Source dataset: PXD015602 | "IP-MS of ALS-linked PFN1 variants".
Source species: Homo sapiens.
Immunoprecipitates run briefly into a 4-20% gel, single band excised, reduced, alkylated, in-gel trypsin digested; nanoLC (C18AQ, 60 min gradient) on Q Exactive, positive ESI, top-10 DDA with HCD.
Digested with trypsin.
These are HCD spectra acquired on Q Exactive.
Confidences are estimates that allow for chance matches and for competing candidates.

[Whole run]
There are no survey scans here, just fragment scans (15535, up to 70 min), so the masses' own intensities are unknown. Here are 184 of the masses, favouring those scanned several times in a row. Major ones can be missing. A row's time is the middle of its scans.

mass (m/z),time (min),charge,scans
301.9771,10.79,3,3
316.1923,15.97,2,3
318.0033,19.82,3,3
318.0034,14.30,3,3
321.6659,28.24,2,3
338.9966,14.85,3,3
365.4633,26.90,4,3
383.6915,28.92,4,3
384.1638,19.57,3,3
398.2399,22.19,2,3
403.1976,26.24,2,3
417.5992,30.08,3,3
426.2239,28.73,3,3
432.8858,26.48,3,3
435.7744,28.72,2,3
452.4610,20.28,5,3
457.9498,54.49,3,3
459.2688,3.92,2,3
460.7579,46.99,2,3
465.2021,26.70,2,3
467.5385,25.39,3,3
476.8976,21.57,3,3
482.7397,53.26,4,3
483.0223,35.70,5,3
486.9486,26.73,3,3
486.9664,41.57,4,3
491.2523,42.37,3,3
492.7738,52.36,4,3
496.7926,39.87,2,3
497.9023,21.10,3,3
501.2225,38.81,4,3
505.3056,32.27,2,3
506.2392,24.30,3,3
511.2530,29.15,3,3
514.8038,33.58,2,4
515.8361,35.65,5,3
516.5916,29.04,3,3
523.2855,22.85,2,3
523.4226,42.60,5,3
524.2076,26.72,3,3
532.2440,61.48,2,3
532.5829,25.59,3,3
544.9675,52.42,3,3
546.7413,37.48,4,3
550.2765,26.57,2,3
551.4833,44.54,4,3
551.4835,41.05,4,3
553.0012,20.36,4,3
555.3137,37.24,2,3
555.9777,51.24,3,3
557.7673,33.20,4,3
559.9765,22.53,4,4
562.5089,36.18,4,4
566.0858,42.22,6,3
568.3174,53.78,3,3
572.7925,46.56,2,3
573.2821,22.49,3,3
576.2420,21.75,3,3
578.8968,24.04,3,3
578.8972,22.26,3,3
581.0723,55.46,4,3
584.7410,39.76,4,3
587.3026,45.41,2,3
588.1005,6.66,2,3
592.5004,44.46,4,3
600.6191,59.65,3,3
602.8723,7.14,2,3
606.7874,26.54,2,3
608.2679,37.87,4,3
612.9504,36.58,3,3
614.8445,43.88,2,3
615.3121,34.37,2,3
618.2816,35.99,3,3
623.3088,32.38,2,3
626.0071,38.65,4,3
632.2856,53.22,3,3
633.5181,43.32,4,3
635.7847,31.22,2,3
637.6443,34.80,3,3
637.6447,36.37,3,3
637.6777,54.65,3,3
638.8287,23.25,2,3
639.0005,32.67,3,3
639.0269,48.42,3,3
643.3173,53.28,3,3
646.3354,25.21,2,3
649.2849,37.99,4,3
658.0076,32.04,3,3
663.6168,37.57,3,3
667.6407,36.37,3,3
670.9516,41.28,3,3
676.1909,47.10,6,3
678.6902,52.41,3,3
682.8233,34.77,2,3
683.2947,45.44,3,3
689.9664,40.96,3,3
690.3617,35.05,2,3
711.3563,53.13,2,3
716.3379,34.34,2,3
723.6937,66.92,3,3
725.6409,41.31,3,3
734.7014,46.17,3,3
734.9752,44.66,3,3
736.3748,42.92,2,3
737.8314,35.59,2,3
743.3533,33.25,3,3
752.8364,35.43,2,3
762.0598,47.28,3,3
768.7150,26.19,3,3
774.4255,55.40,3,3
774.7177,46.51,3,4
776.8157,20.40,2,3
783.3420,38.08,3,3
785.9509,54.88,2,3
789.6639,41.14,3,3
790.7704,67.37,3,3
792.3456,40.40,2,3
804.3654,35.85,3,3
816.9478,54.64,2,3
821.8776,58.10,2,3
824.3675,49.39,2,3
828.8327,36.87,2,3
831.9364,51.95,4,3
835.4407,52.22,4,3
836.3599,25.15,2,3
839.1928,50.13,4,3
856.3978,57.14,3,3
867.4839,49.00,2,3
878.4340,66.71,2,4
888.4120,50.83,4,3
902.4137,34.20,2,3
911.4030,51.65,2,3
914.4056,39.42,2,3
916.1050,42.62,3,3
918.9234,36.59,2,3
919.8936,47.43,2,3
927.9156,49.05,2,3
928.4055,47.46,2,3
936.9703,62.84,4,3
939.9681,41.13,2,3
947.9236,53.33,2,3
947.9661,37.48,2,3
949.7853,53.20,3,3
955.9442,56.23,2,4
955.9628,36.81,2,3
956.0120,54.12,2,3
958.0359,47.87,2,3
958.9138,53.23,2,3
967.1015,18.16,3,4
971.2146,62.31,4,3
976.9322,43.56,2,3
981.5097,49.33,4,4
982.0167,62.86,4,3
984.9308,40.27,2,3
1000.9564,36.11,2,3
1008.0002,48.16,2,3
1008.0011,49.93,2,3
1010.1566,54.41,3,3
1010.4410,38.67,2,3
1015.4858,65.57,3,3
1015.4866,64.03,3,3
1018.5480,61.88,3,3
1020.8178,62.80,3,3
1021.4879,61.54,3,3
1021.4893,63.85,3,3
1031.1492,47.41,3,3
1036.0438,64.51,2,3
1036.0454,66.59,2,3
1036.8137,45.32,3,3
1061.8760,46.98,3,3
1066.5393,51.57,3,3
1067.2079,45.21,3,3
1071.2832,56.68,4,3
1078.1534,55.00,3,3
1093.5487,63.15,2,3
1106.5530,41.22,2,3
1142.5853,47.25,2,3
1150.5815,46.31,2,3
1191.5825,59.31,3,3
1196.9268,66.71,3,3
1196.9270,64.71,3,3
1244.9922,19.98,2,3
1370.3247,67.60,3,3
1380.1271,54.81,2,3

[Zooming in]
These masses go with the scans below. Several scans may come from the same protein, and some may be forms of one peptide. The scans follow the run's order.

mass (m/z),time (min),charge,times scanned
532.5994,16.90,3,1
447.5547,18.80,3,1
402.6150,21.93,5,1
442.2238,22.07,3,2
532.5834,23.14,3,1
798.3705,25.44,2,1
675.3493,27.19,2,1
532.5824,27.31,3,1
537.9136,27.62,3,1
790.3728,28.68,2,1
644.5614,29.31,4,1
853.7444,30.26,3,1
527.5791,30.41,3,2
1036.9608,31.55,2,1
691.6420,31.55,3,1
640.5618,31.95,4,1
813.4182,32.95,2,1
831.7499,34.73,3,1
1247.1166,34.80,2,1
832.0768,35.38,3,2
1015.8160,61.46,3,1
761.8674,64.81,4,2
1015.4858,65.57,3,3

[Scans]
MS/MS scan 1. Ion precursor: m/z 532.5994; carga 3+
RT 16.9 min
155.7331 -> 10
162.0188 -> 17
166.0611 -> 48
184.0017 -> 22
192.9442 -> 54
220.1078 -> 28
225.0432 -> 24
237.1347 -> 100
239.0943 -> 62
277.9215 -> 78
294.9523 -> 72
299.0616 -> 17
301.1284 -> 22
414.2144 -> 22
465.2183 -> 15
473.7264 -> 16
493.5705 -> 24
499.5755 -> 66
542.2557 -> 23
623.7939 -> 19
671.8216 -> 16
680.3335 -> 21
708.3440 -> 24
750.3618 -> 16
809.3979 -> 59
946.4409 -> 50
Assignment: VHIYHHTGNNTFR - 99%
Peak assignments: 237.1347 [b2+], 414.2144 [internal HIY], 465.2183 [y8-NH3++], 473.7264 [y8++], 499.5755 [y12+++], 542.2557 [y9++], 623.7939 [y10++], 671.8216 [y11-NH3++], 680.3335 [y11++], 708.3440 [y6+], 809.3979 [y7+], 946.4409 [y8+]

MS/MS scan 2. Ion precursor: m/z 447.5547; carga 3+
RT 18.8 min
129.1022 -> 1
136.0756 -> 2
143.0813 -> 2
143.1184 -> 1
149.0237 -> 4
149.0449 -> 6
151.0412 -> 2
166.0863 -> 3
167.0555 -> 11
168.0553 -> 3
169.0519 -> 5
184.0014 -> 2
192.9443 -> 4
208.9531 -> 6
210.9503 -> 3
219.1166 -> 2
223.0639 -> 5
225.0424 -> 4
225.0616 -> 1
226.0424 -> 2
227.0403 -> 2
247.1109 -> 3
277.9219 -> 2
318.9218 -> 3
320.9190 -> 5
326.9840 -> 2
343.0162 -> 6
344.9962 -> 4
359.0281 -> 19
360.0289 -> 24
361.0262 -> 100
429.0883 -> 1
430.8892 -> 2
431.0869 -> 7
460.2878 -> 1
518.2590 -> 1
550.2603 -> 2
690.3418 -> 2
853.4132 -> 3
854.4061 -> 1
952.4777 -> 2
Assignment: AAVM[+15.9949]VYDDANKK - 90%
Peak assignments: 129.1022 [y1-H2O+], 136.0756 [immonium Y], 143.0813 [b2+], 460.2878 [y4+], 518.2590 [y9-CH4SO++], 550.2603 [y9++], 690.3418 [y6+], 853.4132 [y7+], 952.4777 [y8+]

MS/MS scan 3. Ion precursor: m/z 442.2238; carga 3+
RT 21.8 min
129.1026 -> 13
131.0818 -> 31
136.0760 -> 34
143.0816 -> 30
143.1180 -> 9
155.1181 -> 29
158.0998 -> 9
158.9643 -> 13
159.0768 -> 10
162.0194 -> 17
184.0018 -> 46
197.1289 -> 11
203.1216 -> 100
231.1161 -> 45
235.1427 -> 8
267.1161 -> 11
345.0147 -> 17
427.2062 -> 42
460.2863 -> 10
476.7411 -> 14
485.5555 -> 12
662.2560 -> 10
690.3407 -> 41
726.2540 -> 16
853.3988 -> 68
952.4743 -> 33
Compared with scan 2, this peptide measures about 15.99 Da lighter. The peaks in common include that scan's b2+, y4+, y6+, y7+ and y8+.
Assignment: AAVMVYDDANKK - 90%
Peak assignments: 129.1026 [y1-H2O+], 136.0760 [immonium Y], 143.0816 [b2+], 203.1216 [internal VM-CO], 231.1161 [internal VM], 427.2062 [y7++], 460.2863 [y4+], 476.7411 [y8++], 690.3407 [y6+], 853.3988 [y7+], 952.4743 [y8+]

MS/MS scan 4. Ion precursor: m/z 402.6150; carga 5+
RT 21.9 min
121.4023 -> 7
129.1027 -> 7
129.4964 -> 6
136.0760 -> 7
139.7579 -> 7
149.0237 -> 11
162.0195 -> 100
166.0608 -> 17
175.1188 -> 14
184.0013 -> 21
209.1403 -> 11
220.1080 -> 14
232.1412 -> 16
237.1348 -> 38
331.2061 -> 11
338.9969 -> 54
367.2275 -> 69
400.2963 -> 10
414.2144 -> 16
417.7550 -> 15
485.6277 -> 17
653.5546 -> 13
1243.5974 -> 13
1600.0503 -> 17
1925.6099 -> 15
Assignment: VHIYHHTGNNTFRVVGR via the M+2 peak - 90%
Peak assignments: 136.0760 [immonium Y], 175.1188 [y1+], 209.1403 [a2+], 232.1412 [y2+], 237.1348 [b2+], 331.2061 [y3+], 367.2275 [y6++], 414.2144 [internal HIY], 417.7550 [y7++]

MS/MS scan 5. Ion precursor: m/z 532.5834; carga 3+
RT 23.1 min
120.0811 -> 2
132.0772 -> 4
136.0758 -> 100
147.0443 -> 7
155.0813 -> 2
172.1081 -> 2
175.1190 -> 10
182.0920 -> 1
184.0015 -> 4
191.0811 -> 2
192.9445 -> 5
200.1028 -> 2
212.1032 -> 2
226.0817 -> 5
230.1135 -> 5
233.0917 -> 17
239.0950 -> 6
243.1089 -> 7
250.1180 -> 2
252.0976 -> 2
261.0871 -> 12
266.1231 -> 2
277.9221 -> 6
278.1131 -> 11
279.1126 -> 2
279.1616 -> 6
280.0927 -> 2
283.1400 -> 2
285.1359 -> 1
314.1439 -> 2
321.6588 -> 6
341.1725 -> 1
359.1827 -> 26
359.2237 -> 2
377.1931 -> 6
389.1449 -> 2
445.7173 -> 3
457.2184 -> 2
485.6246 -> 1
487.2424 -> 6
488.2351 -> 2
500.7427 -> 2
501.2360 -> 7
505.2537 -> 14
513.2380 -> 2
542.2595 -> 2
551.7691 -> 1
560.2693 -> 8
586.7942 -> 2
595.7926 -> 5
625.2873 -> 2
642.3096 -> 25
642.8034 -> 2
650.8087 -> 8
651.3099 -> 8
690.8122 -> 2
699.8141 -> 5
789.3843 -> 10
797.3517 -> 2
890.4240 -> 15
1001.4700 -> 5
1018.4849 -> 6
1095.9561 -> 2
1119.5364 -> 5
Assignment: YNQATQTFHQW[+15.9949]R - 90%
Peak assignments: 120.0811 [immonium F], 136.0758 [immonium Y], 172.1081 [internal QA-CO], 175.1190 [y1+], 200.1028 [internal QA], 212.1032 [internal TQ-H2O], 230.1135 [internal TQ], 243.1089 [internal NQ], 250.1180 [a2+], 261.0871 [b2-NH3+], 266.1231 [internal HQ], 278.1131 [b2+], 285.1359 [internal FH], 314.1439 [internal NQA], 321.6588 [y4++], 359.1827 [y2-H2O+], 377.1931 [y2+], 389.1449 [b3-NH3+], 445.7173 [y6++], 487.2424 [y3-H2O+], 500.7427 [y7-H2O++], 501.2360 [y7-NH3++], 505.2537 [y3+], 560.2693 [y8++], 595.7926 [y9++], 625.2873 [y4-NH3+], 642.3096 [y4+], 650.8087 [y10-H2O++], 651.3099 [y10-NH3++], 789.3843 [y5+], 890.4240 [y6+], 1018.4849 [y7+], 1119.5364 [y8+]

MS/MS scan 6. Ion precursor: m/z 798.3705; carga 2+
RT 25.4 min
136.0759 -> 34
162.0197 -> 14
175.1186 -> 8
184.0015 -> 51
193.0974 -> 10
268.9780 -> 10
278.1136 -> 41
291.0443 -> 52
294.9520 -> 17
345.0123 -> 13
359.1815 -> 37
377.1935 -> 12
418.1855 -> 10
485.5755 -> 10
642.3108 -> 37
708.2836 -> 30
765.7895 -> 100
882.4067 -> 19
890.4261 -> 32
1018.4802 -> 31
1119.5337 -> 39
The same neutral mass as scan 5, in a different charge state, but 2 min later. The peaks in common include scan 5's b2+, y1+, y2+, y4+, y6+, y7+ and y8+.
Assignment: YNQATQTFHQW[+15.9949]R - 75%
Peak assignments: 136.0759 [immonium Y], 175.1186 [y1+], 278.1136 [b2+], 359.1815 [y2-H2O+], 377.1935 [y2+], 642.3108 [y4+], 890.4261 [y6+], 1018.4802 [y7+], 1119.5337 [y8+]

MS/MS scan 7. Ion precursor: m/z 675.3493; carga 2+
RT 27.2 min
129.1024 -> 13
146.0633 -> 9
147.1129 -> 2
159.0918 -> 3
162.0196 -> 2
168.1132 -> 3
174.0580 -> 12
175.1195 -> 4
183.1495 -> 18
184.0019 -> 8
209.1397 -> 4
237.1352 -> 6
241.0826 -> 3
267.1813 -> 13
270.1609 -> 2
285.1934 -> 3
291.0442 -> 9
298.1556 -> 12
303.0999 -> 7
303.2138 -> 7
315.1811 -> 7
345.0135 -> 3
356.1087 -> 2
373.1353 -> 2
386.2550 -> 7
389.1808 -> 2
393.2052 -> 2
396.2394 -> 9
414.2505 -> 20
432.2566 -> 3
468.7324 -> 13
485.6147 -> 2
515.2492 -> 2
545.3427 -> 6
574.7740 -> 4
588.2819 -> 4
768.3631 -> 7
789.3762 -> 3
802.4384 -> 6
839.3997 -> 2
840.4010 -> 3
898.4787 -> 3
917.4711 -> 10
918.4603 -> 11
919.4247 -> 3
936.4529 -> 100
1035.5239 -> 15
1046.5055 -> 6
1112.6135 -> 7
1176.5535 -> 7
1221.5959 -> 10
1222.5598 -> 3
Assignment: KWVPAGGSTGFSR - 99%
Peak assignments: 159.0918 [immonium W], 175.1195 [y1+], 298.1556 [b2-NH3+], 315.1811 [b2+], 386.2550 [a3+], 396.2394 [b3-H2O+], 414.2505 [b3+], 468.7324 [y10++], 768.3631 [y8+], 839.3997 [y9+], 919.4247 [y10-NH3+], 936.4529 [y10+], 1035.5239 [y11+], 1221.5959 [y12+]

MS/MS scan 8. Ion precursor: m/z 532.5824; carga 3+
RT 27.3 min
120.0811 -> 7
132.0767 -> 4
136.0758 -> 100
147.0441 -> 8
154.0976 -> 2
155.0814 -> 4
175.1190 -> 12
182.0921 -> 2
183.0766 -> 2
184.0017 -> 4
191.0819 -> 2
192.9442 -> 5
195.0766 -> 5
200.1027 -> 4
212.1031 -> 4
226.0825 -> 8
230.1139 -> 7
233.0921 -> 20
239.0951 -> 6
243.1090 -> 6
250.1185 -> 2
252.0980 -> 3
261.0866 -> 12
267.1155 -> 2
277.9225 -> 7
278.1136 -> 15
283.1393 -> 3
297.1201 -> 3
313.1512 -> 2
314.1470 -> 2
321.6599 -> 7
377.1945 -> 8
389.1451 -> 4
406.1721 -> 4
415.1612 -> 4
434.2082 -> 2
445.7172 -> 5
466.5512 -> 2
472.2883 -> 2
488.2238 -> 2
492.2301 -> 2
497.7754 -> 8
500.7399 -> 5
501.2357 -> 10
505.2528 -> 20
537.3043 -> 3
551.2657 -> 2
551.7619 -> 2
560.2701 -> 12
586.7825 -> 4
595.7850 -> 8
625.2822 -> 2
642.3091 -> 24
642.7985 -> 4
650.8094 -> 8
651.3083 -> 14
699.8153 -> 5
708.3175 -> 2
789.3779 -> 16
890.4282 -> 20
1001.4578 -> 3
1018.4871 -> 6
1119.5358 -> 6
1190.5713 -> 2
Same precursor as scan 5, but 4 min later. The peaks in common include that scan's y4++, y5+, y6+, y6++, y7+, y8+, y8++ and y9++.
Assignment: YNQATQTFHQW[+15.9949]R - 90%
Peak assignments: 120.0811 [immonium F], 136.0758 [immonium Y], 175.1190 [y1+], 200.1027 [internal QA], 212.1031 [internal TQ-H2O], 230.1139 [internal TQ], 243.1090 [internal NQ], 250.1185 [a2+], 261.0866 [b2-NH3+], 278.1136 [b2+], 314.1470 [internal NQA], 321.6599 [y4++], 377.1945 [y2+], 389.1451 [b3-NH3+], 406.1721 [b3+], 445.7172 [y6++], 488.2238 [y3-NH3+], 500.7399 [y7-H2O++], 501.2357 [y7-NH3++], 505.2528 [y3+], 551.2657 [y8-H2O++], 551.7619 [y8-NH3++], 560.2701 [y8++], 586.7825 [y9-H2O++], 595.7850 [y9++], 625.2822 [y4-NH3+], 642.3091 [y4+], 650.8094 [y10-H2O++], 651.3083 [y10-NH3++], 789.3779 [y5+], 890.4282 [y6+], 1001.4578 [y7-NH3+], 1018.4871 [y7+], 1119.5358 [y8+], 1190.5713 [y9+]

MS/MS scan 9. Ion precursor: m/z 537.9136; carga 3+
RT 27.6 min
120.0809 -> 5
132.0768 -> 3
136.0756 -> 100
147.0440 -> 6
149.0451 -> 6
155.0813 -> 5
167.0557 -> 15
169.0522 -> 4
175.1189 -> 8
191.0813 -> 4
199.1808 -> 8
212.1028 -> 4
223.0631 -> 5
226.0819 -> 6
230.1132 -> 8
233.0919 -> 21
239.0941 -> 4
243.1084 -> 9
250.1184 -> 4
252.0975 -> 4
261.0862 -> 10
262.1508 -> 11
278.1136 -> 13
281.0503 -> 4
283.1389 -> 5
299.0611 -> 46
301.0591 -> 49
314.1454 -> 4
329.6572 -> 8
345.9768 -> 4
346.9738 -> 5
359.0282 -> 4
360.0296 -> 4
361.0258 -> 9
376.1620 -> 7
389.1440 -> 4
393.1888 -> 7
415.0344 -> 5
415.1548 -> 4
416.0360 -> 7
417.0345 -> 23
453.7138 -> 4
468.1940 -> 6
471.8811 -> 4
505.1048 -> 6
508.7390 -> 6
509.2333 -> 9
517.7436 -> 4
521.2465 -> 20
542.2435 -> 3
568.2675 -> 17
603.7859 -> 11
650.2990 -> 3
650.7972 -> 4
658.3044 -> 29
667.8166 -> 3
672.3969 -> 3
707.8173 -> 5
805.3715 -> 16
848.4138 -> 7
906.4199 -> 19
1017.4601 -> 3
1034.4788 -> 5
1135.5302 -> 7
Compared with scan 5, the neutral mass is about 15.99 Da heavier. The peaks in common include scan 5's b2+ and y1+. Moved by the same mass, divided by the ion's charge: scan 5's y2+ to 393.1888, y3+ to 521.2465, y4+ to 658.3044, y4++ to 329.6572, y5+ to 805.3715.
Assignment: YNQATQTFHQW[+31.9898]R - 90%
Peak assignments: 120.0809 [immonium F], 136.0756 [immonium Y], 175.1189 [y1+], 212.1028 [internal TQ-H2O], 230.1132 [internal TQ], 243.1084 [internal NQ], 250.1184 [a2+], 261.0862 [b2-NH3+], 278.1136 [b2+], 314.1454 [internal NQA], 329.6572 [y4++], 376.1620 [y2-NH3+], 389.1440 [b3-NH3+], 393.1888 [y2+], 453.7138 [y6++], 508.7390 [y7-H2O++], 509.2333 [y7-NH3++], 517.7436 [y7++], 521.2465 [y3+], 568.2675 [y8++], 603.7859 [y9++], 658.3044 [y4+], 667.8166 [y10++], 805.3715 [y5+], 906.4199 [y6+], 1017.4601 [y7-NH3+], 1034.4788 [y7+], 1135.5302 [y8+]

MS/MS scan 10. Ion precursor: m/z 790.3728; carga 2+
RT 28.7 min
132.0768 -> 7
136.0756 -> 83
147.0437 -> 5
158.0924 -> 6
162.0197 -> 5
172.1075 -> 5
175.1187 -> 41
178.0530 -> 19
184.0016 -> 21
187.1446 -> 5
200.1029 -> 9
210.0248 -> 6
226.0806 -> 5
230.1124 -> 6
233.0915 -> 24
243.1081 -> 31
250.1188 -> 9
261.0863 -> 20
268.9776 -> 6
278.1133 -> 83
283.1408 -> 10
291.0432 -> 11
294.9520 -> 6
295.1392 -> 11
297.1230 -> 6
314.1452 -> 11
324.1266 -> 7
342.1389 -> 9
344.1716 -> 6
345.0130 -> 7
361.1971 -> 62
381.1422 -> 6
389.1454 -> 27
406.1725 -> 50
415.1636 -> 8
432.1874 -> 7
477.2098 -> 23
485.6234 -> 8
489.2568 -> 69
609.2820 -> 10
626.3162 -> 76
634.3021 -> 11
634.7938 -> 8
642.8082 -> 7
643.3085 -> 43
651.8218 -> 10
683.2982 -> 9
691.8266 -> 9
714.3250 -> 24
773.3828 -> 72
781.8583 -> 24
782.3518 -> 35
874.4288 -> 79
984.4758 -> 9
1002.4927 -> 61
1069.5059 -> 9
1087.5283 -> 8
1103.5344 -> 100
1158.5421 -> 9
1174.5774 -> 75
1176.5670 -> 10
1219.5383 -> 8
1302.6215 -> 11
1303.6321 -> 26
Relative to scan 8, the neutral mass is about 15.99 Da lighter. The peaks in common include that scan's b2+, b3+ and y1+. Shifted by that mass: that scan's y2+ to 361.1971, y3+ to 489.2568, y4+ to 626.3162, y5+ to 773.3828, y6+ to 874.4288.
Assignment: YNQATQTFHQWR - 99%
Peak assignments: 136.0756 [immonium Y], 158.0924 [y1-NH3+], 172.1075 [internal QA-CO], 175.1187 [y1+], 200.1029 [internal QA], 230.1124 [internal TQ], 243.1081 [internal NQ], 250.1188 [a2+], 261.0863 [b2-NH3+], 278.1133 [b2+], 314.1452 [internal NQA], 344.1716 [y2-NH3+], 361.1971 [y2+], 389.1454 [b3-NH3+], 406.1725 [b3+], 477.2098 [b4+], 489.2568 [y3+], 609.2820 [y4-NH3+], 626.3162 [y4+], 642.8082 [y10-H2O++], 643.3085 [y10-NH3++], 651.8218 [y10++], 773.3828 [y5+], 781.8583 [p-NH3++], 874.4288 [y6+], 984.4758 [y7-H2O+], 1002.4927 [y7+], 1103.5344 [y8+], 1174.5774 [y9+], 1219.5383 [b10+], 1302.6215 [y10+]

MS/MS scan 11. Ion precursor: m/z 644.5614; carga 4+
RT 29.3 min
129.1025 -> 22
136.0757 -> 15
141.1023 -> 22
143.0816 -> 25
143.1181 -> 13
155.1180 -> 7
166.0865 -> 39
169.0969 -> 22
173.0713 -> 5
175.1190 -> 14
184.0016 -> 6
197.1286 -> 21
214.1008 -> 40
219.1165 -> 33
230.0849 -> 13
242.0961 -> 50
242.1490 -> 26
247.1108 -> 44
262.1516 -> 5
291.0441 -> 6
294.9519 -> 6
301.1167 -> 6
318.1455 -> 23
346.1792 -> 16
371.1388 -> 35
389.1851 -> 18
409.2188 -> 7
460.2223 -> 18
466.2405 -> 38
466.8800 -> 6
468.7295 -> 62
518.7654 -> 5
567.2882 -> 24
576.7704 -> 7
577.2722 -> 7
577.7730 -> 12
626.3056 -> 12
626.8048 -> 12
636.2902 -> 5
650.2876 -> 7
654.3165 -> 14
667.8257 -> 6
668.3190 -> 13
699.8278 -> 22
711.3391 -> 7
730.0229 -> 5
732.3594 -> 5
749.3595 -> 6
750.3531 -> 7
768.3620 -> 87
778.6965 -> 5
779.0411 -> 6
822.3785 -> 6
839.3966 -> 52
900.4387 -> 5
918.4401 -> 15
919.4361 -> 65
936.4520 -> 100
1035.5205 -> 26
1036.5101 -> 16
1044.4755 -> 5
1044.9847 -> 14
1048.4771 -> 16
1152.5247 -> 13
Relative to scan 7, the neutral mass is about 1225.53 Da heavier. The peaks in common include scan 7's y1+, y8+, y9+, y10+, y10++ and y11+.
Assignment: AAVM[+15.9949]VYDDANKKW[+31.9898]VPAGGSTGFSR - 75%
Peak assignments: 136.0757 [immonium Y], 141.1023 [internal PA-CO], 143.0816 [b2+], 169.0969 [internal PA], 175.1190 [y1+], 197.1286 [internal VP], 219.1165 [internal VM[+15.9949]-CO], 242.1490 [b3+], 247.1108 [internal VM[+15.9949]], 262.1516 [y2+], 318.1455 [internal W[+31.9898]V], 346.1792 [internal VM[+15.9949]V], 389.1851 [b4+], 409.2188 [y3+], 466.2405 [y4+], 468.7295 [y10++], 567.2882 [y5+], 626.8048 [y23++++], 654.3165 [y6+], 711.3391 [y7+], 750.3531 [y8-H2O+], 768.3620 [y8+], 778.6965 [y21+++], 822.3785 [y9-NH3+], 839.3966 [y9+], 918.4401 [y10-H2O+], 936.4520 [y10+], 1035.5205 [y11+]

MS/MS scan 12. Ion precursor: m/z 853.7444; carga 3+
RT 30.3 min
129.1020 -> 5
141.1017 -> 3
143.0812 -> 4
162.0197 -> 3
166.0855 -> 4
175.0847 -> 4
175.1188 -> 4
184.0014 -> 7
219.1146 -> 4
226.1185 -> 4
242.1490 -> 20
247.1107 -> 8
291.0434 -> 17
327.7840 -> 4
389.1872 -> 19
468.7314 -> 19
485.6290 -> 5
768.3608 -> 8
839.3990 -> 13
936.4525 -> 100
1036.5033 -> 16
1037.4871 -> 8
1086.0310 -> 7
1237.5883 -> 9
Assignment: AAVM[+15.9949]VYDDANKKW[+15.9949]VPAGGSTGFSR - 40%
Peak assignments: 143.0812 [b2+], 175.1188 [y1+], 219.1146 [internal VM[+15.9949]-CO], 226.1185 [internal PAG], 242.1490 [b3+], 247.1107 [internal VM[+15.9949]], 389.1872 [b4+], 468.7314 [y10++], 768.3608 [y8+], 839.3990 [y9+], 936.4525 [y10+], 1036.5033 [y19++], 1086.0310 [y20++], 1237.5883 [y12+]

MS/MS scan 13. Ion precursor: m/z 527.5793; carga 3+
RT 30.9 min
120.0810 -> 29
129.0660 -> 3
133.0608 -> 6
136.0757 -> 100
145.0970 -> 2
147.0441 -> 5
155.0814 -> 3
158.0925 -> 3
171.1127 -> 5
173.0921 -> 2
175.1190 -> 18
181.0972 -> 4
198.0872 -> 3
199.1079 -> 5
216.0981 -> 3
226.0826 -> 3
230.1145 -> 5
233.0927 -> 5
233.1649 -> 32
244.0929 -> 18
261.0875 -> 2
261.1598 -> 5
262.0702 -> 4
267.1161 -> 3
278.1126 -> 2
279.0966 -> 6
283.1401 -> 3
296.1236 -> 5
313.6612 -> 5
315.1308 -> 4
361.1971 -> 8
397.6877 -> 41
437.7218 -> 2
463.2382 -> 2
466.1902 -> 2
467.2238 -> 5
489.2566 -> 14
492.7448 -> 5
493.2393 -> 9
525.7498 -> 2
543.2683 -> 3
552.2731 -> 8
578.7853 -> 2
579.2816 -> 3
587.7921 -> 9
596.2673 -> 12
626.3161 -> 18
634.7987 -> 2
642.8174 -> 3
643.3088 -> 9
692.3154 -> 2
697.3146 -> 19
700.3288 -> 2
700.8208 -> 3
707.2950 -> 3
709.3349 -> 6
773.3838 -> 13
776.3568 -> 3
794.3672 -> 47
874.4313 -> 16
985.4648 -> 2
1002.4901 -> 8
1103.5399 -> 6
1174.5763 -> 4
Against scan 10, the neutral mass is about 0.99 Da heavier. Recurring here: scan 10's y2+, y3+, y4+, y5+, y6+, y7+, y8+ and y9+. Shifted by that mass: that scan's b2+ to 279.0966.
Assignment: YN[+0.9840]QATQTFHQWR - 90% or YNQ[+0.9840]ATQTFHQWR - 5%
Peak assignments under the best match: 120.0810 [immonium F], 136.0757 [immonium Y], 145.0970 [internal AT-CO], 155.0814 [internal AT-H2O], 158.0925 [y1-NH3+], 173.0921 [internal AT], 175.1190 [y1+], 216.0981 [internal N[+0.9840]Q-CO], 230.1145 [internal TQ], 244.0929 [internal N[+0.9840]Q], 261.0875 [b2-H2O+], 262.0702 [b2-NH3+], 279.0966 [b2+], 313.6612 [y4++], 315.1308 [internal N[+0.9840]QA], 361.1971 [y2+], 437.7218 [y6++], 489.2566 [y3+], 492.7448 [y7-H2O++], 493.2393 [y7-NH3++], 543.2683 [y8-H2O++], 552.2731 [y8++], 578.7853 [y9-H2O++], 579.2816 [y9-NH3++], 587.7921 [y9++], 626.3161 [y4+], 642.8174 [y10-H2O++], 643.3088 [y10-NH3++], 700.3288 [y11-H2O++], 700.8208 [y11-NH3++], 707.2950 [b6+], 709.3349 [y11++], 773.3838 [y5+], 874.4313 [y6+], 985.4648 [y7-NH3+], 1002.4901 [y7+], 1103.5399 [y8+], 1174.5763 [y9+]

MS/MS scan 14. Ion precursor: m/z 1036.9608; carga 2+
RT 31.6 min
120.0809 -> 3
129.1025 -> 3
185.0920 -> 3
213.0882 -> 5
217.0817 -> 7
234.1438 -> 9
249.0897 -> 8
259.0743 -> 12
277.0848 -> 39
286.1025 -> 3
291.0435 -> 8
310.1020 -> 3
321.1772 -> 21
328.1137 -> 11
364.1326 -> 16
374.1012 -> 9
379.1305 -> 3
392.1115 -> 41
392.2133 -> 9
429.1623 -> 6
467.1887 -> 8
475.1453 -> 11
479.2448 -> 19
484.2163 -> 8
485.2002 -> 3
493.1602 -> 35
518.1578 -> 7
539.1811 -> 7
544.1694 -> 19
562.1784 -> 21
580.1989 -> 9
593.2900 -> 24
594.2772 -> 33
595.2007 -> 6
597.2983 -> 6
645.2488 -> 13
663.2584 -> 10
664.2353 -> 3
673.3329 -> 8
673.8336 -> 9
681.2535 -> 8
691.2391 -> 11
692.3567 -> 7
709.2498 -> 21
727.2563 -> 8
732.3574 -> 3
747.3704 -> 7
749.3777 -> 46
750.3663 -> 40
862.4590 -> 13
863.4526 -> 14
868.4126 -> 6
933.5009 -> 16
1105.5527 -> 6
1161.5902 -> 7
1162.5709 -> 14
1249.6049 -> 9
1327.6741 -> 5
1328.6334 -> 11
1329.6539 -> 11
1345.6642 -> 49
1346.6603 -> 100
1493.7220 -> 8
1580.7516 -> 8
Assignment: M[+15.9949]EDTSFPSGGN[+0.9840]AIGVNSASSK - 98%
Peak assignments: 120.0809 [immonium F], 129.1025 [y1-H2O+], 185.0920 [internal PS], 213.0882 [b2-CH4SO+], 217.0817 [internal DT], 234.1438 [y2+], 249.0897 [a2+], 259.0743 [b2-H2O+], 277.0848 [b2+], 321.1772 [y3+], 328.1137 [b3-CH4SO+], 374.1012 [b3-H2O+], 392.1115 [b3+], 392.2133 [y4+], 429.1623 [b4-CH4SO+], 475.1453 [b4-H2O+], 479.2448 [y5+], 485.2002 [internal PSGGN[+0.9840]A], 493.1602 [b4+], 562.1784 [b5-H2O+], 580.1989 [b5+], 593.2900 [y6+], 663.2584 [b6-CH4SO+], 673.8336 [y15++], 692.3567 [y7+], 709.2498 [b6-H2O+], 727.2563 [b6+], 732.3574 [y8-NH3+], 747.3704 [y16++], 749.3777 [y8+], 862.4590 [y9+], 933.5009 [y10+], 1105.5527 [y12+], 1162.5709 [y13+], 1249.6049 [y14+], 1328.6334 [y15-H2O+], 1346.6603 [y15+], 1493.7220 [y16+], 1580.7516 [y17+]

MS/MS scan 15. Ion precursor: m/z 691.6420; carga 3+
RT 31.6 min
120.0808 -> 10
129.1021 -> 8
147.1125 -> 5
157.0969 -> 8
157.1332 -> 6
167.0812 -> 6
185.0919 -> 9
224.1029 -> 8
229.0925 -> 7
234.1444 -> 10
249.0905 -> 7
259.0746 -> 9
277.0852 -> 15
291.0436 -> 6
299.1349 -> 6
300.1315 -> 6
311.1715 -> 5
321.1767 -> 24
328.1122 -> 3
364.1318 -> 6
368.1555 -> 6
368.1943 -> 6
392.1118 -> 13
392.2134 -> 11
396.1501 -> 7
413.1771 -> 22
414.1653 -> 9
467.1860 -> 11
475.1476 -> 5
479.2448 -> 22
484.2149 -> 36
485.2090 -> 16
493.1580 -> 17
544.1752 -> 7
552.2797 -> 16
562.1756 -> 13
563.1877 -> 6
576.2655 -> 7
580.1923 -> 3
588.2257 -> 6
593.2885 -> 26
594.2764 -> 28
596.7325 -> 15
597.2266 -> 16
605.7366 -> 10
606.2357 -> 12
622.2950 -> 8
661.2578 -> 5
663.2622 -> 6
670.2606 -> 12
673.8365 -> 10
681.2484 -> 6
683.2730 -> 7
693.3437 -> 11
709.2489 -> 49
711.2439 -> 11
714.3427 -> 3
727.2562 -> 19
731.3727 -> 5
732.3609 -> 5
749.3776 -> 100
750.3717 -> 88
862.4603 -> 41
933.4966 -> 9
The same neutral mass as scan 14, in a different charge state and at about the same time. Shared peaks include that scan's y3+, y4+, y5+, y6+, y8+, y9+, y10+ and y15++.
Assignment: M[+15.9949]EDTSFPSGGN[+0.9840]AIGVNSASSK - 80% or M[+15.9949]EDTSFPSGGNAIGVNSASSK via the M+1 peak - 10%
Peak assignments under the best match: 120.0808 [immonium F], 129.1021 [y1-H2O+], 147.1125 [y1+], 157.0969 [internal GV], 167.0812 [internal PS-H2O], 185.0919 [internal PS], 234.1444 [y2+], 249.0905 [a2+], 259.0746 [b2-H2O+], 277.0852 [b2+], 299.1349 [internal PSGG], 321.1767 [y3+], 328.1122 [b3-CH4SO+], 392.1118 [b3+], 392.2134 [y4+], 475.1476 [b4-H2O+], 479.2448 [y5+], 493.1580 [b4+], 562.1756 [b5-H2O+], 576.2655 [y6-NH3+], 580.1923 [b5+], 593.2885 [y6+], 663.2622 [b6-CH4SO+], 673.8365 [y15++], 709.2489 [b6-H2O+], 727.2562 [b6+], 731.3727 [y8-H2O+], 749.3776 [y8+], 862.4603 [y9+], 933.4966 [y10+]

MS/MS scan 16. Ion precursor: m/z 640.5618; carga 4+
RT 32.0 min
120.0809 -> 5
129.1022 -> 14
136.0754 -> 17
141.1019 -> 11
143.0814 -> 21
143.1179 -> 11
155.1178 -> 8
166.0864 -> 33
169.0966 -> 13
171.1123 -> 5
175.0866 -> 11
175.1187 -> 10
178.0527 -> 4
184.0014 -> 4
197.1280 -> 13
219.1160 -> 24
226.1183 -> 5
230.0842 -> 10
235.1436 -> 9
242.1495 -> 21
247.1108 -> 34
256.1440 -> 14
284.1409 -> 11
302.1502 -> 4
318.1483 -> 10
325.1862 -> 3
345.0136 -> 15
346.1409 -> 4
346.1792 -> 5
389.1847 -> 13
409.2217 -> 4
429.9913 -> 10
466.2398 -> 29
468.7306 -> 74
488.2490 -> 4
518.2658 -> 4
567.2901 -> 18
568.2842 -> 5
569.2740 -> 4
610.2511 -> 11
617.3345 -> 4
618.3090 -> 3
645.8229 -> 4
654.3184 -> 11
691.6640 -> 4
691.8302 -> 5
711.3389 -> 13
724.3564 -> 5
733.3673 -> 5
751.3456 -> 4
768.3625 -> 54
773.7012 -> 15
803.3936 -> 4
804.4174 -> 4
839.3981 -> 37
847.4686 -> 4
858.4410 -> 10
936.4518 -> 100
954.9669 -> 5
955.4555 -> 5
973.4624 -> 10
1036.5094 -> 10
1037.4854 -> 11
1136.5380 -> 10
Compared with scan 7, the neutral mass is about 1209.53 Da heavier. The peaks in common include that scan's y1+, y8+, y9+, y10+ and y10++.
Assignment: AAVM[+15.9949]VYDDANKKW[+15.9949]VPAGGSTGFSR - 60%
Peak assignments: 120.0809 [immonium F], 136.0754 [immonium Y], 141.1019 [internal PA-CO], 143.0814 [b2+], 143.1179 [internal AV-CO], 169.0966 [internal PA], 171.1123 [internal AV], 175.1187 [y1+], 197.1280 [internal VP], 219.1160 [internal VM[+15.9949]-CO], 226.1183 [internal PAG], 242.1495 [b3+], 247.1108 [internal VM[+15.9949]], 302.1502 [internal W[+15.9949]V], 318.1483 [internal AVM[+15.9949]], 325.1862 [b4-CH4SO+], 346.1792 [internal VM[+15.9949]V], 389.1847 [b4+], 409.2217 [y3+], 466.2398 [y4+], 468.7306 [y10++], 488.2490 [b5+], 518.2658 [y11++], 567.2901 [y5+], 654.3184 [y6+], 711.3389 [y7+], 724.3564 [y20+++], 751.3456 [y8-NH3+], 768.3625 [y8+], 803.3936 [b14-H2O++], 804.4174 [y15++], 839.3981 [y9+], 936.4518 [y10+], 954.9669 [y18++]

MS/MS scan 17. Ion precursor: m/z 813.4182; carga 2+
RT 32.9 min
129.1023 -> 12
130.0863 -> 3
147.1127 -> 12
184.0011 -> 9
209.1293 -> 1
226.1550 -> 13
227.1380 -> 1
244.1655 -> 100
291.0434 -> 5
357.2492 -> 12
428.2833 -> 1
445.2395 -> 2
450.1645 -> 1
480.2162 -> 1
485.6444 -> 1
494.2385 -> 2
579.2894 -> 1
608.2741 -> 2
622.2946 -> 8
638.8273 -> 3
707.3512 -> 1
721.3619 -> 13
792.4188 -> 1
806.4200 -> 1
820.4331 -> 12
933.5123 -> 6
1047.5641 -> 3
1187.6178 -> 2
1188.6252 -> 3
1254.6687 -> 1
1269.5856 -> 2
Assignment: IQDHQVVINC[+47.9847]AIPK - 90%
Peak assignments: 129.1023 [y1-H2O+], 130.0863 [y1-NH3+], 147.1127 [y1+], 226.1550 [y2-H2O+], 227.1380 [y2-NH3+], 244.1655 [y2+], 357.2492 [y3+], 428.2833 [y4+], 450.1645 [internal INC[+47.9847]A], 480.2162 [internal DHQV], 494.2385 [b4+], 579.2894 [y5+], 622.2946 [b5+], 721.3619 [b6+], 806.4200 [y7+], 820.4331 [b7+], 933.5123 [b8+], 1047.5641 [b9+], 1269.5856 [b11+]

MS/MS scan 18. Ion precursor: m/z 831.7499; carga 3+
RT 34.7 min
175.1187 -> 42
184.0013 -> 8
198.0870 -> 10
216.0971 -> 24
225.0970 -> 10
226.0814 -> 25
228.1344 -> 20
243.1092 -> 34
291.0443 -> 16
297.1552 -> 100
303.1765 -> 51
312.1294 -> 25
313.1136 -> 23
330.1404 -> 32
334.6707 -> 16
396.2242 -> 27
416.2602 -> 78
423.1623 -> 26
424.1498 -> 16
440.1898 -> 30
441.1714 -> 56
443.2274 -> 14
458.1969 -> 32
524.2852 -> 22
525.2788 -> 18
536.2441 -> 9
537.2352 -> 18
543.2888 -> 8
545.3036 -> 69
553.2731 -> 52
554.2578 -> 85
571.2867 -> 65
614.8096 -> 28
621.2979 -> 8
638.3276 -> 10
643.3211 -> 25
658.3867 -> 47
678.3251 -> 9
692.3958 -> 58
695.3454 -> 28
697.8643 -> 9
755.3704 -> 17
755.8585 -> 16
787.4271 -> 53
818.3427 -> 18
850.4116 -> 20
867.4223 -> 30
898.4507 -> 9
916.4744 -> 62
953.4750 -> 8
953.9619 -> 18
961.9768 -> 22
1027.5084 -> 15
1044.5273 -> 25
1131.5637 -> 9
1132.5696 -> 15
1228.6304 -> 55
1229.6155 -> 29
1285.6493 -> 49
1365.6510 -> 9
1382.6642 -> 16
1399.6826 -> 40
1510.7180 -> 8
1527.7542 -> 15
Assignment: QNSQLPAQVQNGPSQEELEIQR - 99%
Peak assignments: 175.1187 [y1+], 198.0870 [internal SQ-H2O], 216.0971 [internal SQ], 225.0970 [b2-H2O+], 226.0814 [b2-NH3+], 228.1344 [internal QV], 243.1092 [b2+], 297.1552 [internal PAQ], 303.1765 [y2+], 312.1294 [b3-H2O+], 313.1136 [b3-NH3+], 330.1404 [b3+], 396.2242 [internal PAQV], 416.2602 [y3+], 440.1898 [b4-H2O+], 441.1714 [b4-NH3+], 443.2274 [internal NSQL], 458.1969 [b4+], 524.2852 [internal PAQVQ], 543.2888 [a5+], 545.3036 [y4+], 553.2731 [b5-H2O+], 554.2578 [b5-NH3+], 571.2867 [b5+], 614.8096 [y10++], 638.3276 [internal PAQVQN], 643.3211 [y11++], 658.3867 [y5+], 755.3704 [y13-H2O++], 755.8585 [y13-NH3++], 787.4271 [y6+], 850.4116 [b8-NH3+], 867.4223 [b8+], 898.4507 [y7-H2O+], 916.4744 [y7+], 953.4750 [y17-NH3++], 961.9768 [y17++], 1027.5084 [y8-NH3+], 1044.5273 [y8+], 1131.5637 [y9+], 1228.6304 [y10+], 1285.6493 [y11+], 1382.6642 [y12-NH3+], 1399.6826 [y12+], 1510.7180 [y13-NH3+], 1527.7542 [y13+]

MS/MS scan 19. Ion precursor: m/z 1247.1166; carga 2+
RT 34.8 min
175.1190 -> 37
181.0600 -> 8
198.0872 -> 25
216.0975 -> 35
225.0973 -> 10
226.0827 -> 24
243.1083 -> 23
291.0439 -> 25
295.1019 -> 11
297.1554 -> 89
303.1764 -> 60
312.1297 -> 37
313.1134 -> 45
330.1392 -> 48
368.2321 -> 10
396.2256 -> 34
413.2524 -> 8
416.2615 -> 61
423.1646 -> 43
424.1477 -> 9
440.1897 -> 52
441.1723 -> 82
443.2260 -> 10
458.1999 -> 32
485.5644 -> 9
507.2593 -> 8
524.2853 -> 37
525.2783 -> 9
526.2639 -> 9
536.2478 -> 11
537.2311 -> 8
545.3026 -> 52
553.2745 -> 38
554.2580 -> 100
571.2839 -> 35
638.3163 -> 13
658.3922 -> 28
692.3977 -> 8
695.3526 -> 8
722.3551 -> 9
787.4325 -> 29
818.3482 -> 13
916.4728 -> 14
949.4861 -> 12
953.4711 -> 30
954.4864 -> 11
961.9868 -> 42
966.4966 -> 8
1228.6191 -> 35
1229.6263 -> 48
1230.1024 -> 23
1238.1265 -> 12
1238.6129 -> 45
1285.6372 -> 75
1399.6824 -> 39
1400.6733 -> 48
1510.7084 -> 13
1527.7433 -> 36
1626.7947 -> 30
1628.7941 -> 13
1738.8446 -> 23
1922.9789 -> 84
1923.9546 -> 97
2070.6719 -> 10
Same neutral mass as scan 18, at another charge and at about the same time. Recurring here: scan 18's y5+, y6+, y7+, y10+, y11+, y12+, y13+ and y17++.
Assignment: QNSQLPAQVQNGPSQEELEIQR - 99%
Peak assignments: 175.1190 [y1+], 198.0872 [internal SQ-H2O], 216.0975 [internal SQ], 225.0973 [b2-H2O+], 226.0827 [b2-NH3+], 243.1083 [b2+], 297.1554 [internal PAQ], 303.1764 [y2+], 312.1297 [b3-H2O+], 313.1134 [b3-NH3+], 330.1392 [b3+], 396.2256 [internal PAQV], 416.2615 [y3+], 440.1897 [b4-H2O+], 441.1723 [b4-NH3+], 443.2260 [internal NSQL], 458.1999 [b4+], 524.2853 [internal PAQVQ], 545.3026 [y4+], 553.2745 [b5-H2O+], 554.2580 [b5-NH3+], 571.2839 [b5+], 658.3922 [y5+], 722.3551 [b7-NH3+], 787.4325 [y6+], 916.4728 [y7+], 949.4861 [b9-NH3+], 953.4711 [y17-NH3++], 961.9868 [y17++], 966.4966 [b9+], 1228.6191 [y10+], 1229.6263 [y10+ isotope], 1238.1265 [p-H2O++], 1238.6129 [p-NH3++], 1285.6372 [y11+], 1399.6824 [y12+], 1510.7084 [y13-NH3+], 1527.7433 [y13+], 1626.7947 [y14+], 1922.9789 [y17+]

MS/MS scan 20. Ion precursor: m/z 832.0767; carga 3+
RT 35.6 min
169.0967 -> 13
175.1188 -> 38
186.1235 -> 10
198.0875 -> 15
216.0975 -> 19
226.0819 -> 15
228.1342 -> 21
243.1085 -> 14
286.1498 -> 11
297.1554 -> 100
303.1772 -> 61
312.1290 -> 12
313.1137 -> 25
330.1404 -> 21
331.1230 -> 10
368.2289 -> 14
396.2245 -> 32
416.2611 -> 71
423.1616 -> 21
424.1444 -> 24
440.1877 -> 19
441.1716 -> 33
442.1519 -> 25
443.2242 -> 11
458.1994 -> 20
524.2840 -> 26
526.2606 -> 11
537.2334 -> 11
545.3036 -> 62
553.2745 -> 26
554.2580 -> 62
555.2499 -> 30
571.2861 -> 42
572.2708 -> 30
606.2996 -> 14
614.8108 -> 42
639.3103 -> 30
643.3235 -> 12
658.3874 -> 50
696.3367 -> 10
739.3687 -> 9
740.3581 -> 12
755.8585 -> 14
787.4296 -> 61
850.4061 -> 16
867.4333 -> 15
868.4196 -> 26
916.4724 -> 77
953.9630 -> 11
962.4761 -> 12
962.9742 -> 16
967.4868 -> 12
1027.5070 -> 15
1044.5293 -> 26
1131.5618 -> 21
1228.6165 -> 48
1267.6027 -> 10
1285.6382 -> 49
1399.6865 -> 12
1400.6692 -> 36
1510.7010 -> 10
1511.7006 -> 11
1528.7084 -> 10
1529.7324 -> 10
Against scan 18, the neutral mass is about 0.98 Da heavier. Recurring here: scan 18's y6+, y7+, y8+, y9+, y10+, y10++, y11+ and y11++. Moved by the same mass, divided by the ion's charge: that scan's y12+ to 1400.6692, y13+ to 1528.7084, y17++ to 962.4761.
Assignment: QNSQLPAQVQN[+0.9840]GPSQEELEIQR - 95%
Peak assignments: 169.0967 [internal PA], 175.1188 [y1+], 198.0875 [internal SQ-H2O], 216.0975 [internal SQ], 226.0819 [b2-NH3+], 228.1342 [internal QV], 243.1085 [b2+], 286.1498 [y2-NH3+], 297.1554 [internal PAQ], 303.1772 [y2+], 312.1290 [b3-H2O+], 313.1137 [b3-NH3+], 330.1404 [b3+], 396.2245 [internal PAQV], 416.2611 [y3+], 440.1877 [b4-H2O+], 441.1716 [b4-NH3+], 443.2242 [internal NSQL], 458.1994 [b4+], 524.2840 [internal PAQVQ], 545.3036 [y4+], 553.2745 [b5-H2O+], 554.2580 [b5-NH3+], 571.2861 [b5+], 606.2996 [y10-NH3++], 614.8108 [y10++], 639.3103 [internal PAQVQN[+0.9840]], 643.3235 [y11++], 658.3874 [y5+], 739.3687 [b7+], 755.8585 [y13-H2O++], 787.4296 [y6+], 850.4061 [b8-NH3+], 867.4333 [b8+], 916.4724 [y7+], 953.9630 [y17-NH3++], 962.4761 [y17++], 962.9742 [y17++ isotope], 1027.5070 [y8-NH3+], 1044.5293 [y8+], 1131.5618 [y9+], 1228.6165 [y10+], 1285.6382 [y11+], 1400.6692 [y12+], 1510.7010 [y13-H2O+], 1511.7006 [y13-NH3+], 1528.7084 [y13+]

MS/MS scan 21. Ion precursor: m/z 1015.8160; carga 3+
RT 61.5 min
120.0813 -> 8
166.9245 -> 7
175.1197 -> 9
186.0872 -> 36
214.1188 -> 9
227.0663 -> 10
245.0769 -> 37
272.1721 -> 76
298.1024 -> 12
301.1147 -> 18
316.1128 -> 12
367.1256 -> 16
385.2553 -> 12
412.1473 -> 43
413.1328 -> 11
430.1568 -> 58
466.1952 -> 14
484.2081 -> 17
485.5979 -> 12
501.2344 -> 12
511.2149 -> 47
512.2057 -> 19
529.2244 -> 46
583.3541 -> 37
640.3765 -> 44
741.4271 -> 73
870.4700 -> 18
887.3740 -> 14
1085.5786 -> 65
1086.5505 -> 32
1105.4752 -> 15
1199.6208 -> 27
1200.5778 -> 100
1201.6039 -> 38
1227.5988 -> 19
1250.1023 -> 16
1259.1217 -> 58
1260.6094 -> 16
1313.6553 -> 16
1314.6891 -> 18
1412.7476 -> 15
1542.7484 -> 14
Assignment: EDANVFASAM[+15.9949]MHALEVLNSQ[+0.9840]ETGPTLPR - 70% or EDANVFASAMM[+15.9949]HALEVLN[+0.9840]SQETGPTLPR - 10% or EDANVFASAM[+15.9949]MHALEVLN[+0.9840]SQETGPTLPR - 10%
Peak assignments under the best match: 120.0813 [immonium F], 175.1197 [y1+], 186.0872 [internal AN], 214.1188 [internal NV], 227.0663 [b2-H2O+], 245.0769 [b2+], 272.1721 [y2+], 298.1024 [b3-H2O+], 301.1147 [internal DAN], 316.1128 [b3+], 385.2553 [y3+], 412.1473 [b4-H2O+], 413.1328 [b4-NH3+], 430.1568 [b4+], 511.2149 [b5-H2O+], 512.2057 [b5-NH3+], 529.2244 [b5+], 583.3541 [y5+], 640.3765 [y6+], 741.4271 [y7+], 870.4700 [y8+], 887.3740 [b9-H2O+], 1086.5505 [y10+], 1200.5778 [y11+], 1250.1023 [y23-H2O++], 1259.1217 [y23++], 1313.6553 [y12+], 1412.7476 [y13+]

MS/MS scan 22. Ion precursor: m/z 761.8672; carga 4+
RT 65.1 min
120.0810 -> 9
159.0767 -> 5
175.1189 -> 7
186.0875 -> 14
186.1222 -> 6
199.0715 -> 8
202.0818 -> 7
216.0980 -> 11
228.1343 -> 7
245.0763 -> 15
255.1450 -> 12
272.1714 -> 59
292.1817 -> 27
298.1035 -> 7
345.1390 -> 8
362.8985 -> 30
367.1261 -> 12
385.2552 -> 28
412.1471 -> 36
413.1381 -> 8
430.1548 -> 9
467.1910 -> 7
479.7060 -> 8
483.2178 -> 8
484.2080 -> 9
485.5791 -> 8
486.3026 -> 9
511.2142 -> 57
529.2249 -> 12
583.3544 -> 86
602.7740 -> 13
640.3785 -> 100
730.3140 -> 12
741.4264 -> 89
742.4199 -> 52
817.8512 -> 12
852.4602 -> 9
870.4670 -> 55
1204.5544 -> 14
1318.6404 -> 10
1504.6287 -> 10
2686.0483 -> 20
Assignment: EDANVFASAM[+15.9949]MHALEVLNSQETGPTLPR - 45% or EDANVFASAMM[+15.9949]HALEVLNSQETGPTLPR - 45%
Peak assignments under the best match: 120.0810 [immonium F], 159.0767 [internal AS], 175.1189 [y1+], 186.0875 [internal AN], 202.0818 [internal NS], 216.0980 [internal SQ], 228.1343 [internal LN], 245.0763 [b2+], 255.1450 [y2-NH3+], 272.1714 [y2+], 292.1817 [y5++], 298.1035 [b3-H2O+], 345.1390 [internal SQE], 385.2552 [y3+], 412.1471 [b4-H2O+], 430.1548 [b4+], 486.3026 [y4+], 511.2142 [b5-H2O+], 529.2249 [b5+], 583.3544 [y5+], 640.3785 [y6+], 741.4264 [y7+], 852.4602 [y8-H2O+], 870.4670 [y8+]

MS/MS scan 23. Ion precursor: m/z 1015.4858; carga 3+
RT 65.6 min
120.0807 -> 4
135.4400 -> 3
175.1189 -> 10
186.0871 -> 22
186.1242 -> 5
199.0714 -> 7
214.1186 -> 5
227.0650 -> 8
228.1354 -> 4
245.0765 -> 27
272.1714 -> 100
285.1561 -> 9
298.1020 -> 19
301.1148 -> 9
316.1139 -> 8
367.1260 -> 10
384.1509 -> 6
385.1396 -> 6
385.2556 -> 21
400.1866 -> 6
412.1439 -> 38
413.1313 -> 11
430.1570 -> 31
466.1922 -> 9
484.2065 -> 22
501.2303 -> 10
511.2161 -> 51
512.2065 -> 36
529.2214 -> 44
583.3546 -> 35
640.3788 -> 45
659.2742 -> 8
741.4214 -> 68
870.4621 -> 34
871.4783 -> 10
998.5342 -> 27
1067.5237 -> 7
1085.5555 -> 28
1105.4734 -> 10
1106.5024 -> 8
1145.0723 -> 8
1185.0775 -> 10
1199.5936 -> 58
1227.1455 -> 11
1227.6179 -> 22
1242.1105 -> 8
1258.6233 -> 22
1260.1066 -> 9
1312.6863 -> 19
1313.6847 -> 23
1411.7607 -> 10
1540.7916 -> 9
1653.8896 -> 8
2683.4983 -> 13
Assignment: EDANVFASAM[+15.9949]MHALEVLNSQETGPTLPR - 50% or EDANVFASAMM[+15.9949]HALEVLNSQETGPTLPR - 45%
Peak assignments under the best match: 120.0807 [immonium F], 175.1189 [y1+], 186.0871 [internal AN], 186.1242 [internal NV-CO], 214.1186 [internal NV], 227.0650 [b2-H2O+], 228.1354 [internal LN], 245.0765 [b2+], 272.1714 [y2+], 285.1561 [internal ANV], 298.1020 [b3-H2O+], 301.1148 [internal DAN], 316.1139 [b3+], 385.2556 [y3+], 412.1439 [b4-H2O+], 413.1313 [b4-NH3+], 430.1570 [b4+], 501.2303 [a5+], 511.2161 [b5-H2O+], 512.2065 [b5-NH3+], 529.2214 [b5+], 583.3546 [y5+], 640.3788 [y6+], 659.2742 [b6-NH3+], 741.4214 [y7+], 870.4621 [y8+], 998.5342 [y9+], 1085.5555 [y10+], 1185.0775 [y22++], 1199.5936 [y11+], 1258.6233 [y23++], 1312.6863 [y12+], 1313.6847 [y12+ isotope], 1411.7607 [y13+], 1540.7916 [y14+], 1653.8896 [y15+]

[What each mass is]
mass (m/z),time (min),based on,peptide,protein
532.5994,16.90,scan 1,VHIYHHTGNNTFR,ENAH
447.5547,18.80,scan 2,AAVM[+15.9949]VYDDANKK,ENAH
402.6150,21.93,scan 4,VHIYHHTGNNTFRVVGR via the M+2 peak,ENAH
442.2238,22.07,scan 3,AAVMVYDDANKK,ENAH
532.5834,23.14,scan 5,YNQATQTFHQW[+15.9949]R,ENAH
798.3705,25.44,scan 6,YNQATQTFHQW[+15.9949]R (uncertain),"ENAH, if the peptide is right"
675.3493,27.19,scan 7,KWVPAGGSTGFSR,ENAH
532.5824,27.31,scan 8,YNQATQTFHQW[+15.9949]R,ENAH
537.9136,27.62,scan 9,YNQATQTFHQW[+31.9898]R,ENAH
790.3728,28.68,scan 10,YNQATQTFHQWR,ENAH
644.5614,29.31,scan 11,AAVM[+15.9949]VYDDANKKW[+31.9898]VPAGGSTGFSR (uncertain),"ENAH, if the peptide is right"
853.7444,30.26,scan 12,AAVM[+15.9949]VYDDANKKW[+15.9949]VPAGGSTGFSR (only a guess),"ENAH, if the peptide is right"
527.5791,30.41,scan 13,YN[+0.9840]QATQTFHQWR (site uncertain),ENAH
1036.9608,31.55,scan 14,M[+15.9949]EDTSFPSGGN[+0.9840]AIGVNSASSK,ENAH
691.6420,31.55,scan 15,M[+15.9949]EDTSFPSGGN[+0.9840]AIGVNSASSK (uncertain),ENAH
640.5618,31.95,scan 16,AAVM[+15.9949]VYDDANKKW[+15.9949]VPAGGSTGFSR (uncertain),"ENAH, if the peptide is right"
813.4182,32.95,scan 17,IQDHQVVINC[+47.9847]AIPK,ENAH
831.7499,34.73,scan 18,QNSQLPAQVQNGPSQEELEIQR,ENAH
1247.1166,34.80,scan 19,QNSQLPAQVQNGPSQEELEIQR,ENAH
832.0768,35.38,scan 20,QNSQLPAQVQN[+0.9840]GPSQEELEIQR,ENAH
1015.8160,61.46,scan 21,EDANVFASAM[+15.9949]MHALEVLNSQ[+0.9840]ETGPTLPR (site uncertain),ENAH
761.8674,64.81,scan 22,EDANVFASAM[+15.9949]MHALEVLNSQETGPTLPR (site uncertain),ENAH
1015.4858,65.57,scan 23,EDANVFASAM[+15.9949]MHALEVLNSQETGPTLPR (site uncertain),ENAH

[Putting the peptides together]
- Scans 1, 2, 3, 4, 5, 7, 8, 9, 10, 13, 14, 15, 17, 18, 19, 20, 21, 22 and 23: 9 peptides of Protein enabled homolog (ENAH, Q8N8S7). These scans cover residues 11-51, 53-66, 70-81, 95-144 and 407-427 of its 591 residues. Scans 6, 11, 12 and 16 may belong here too.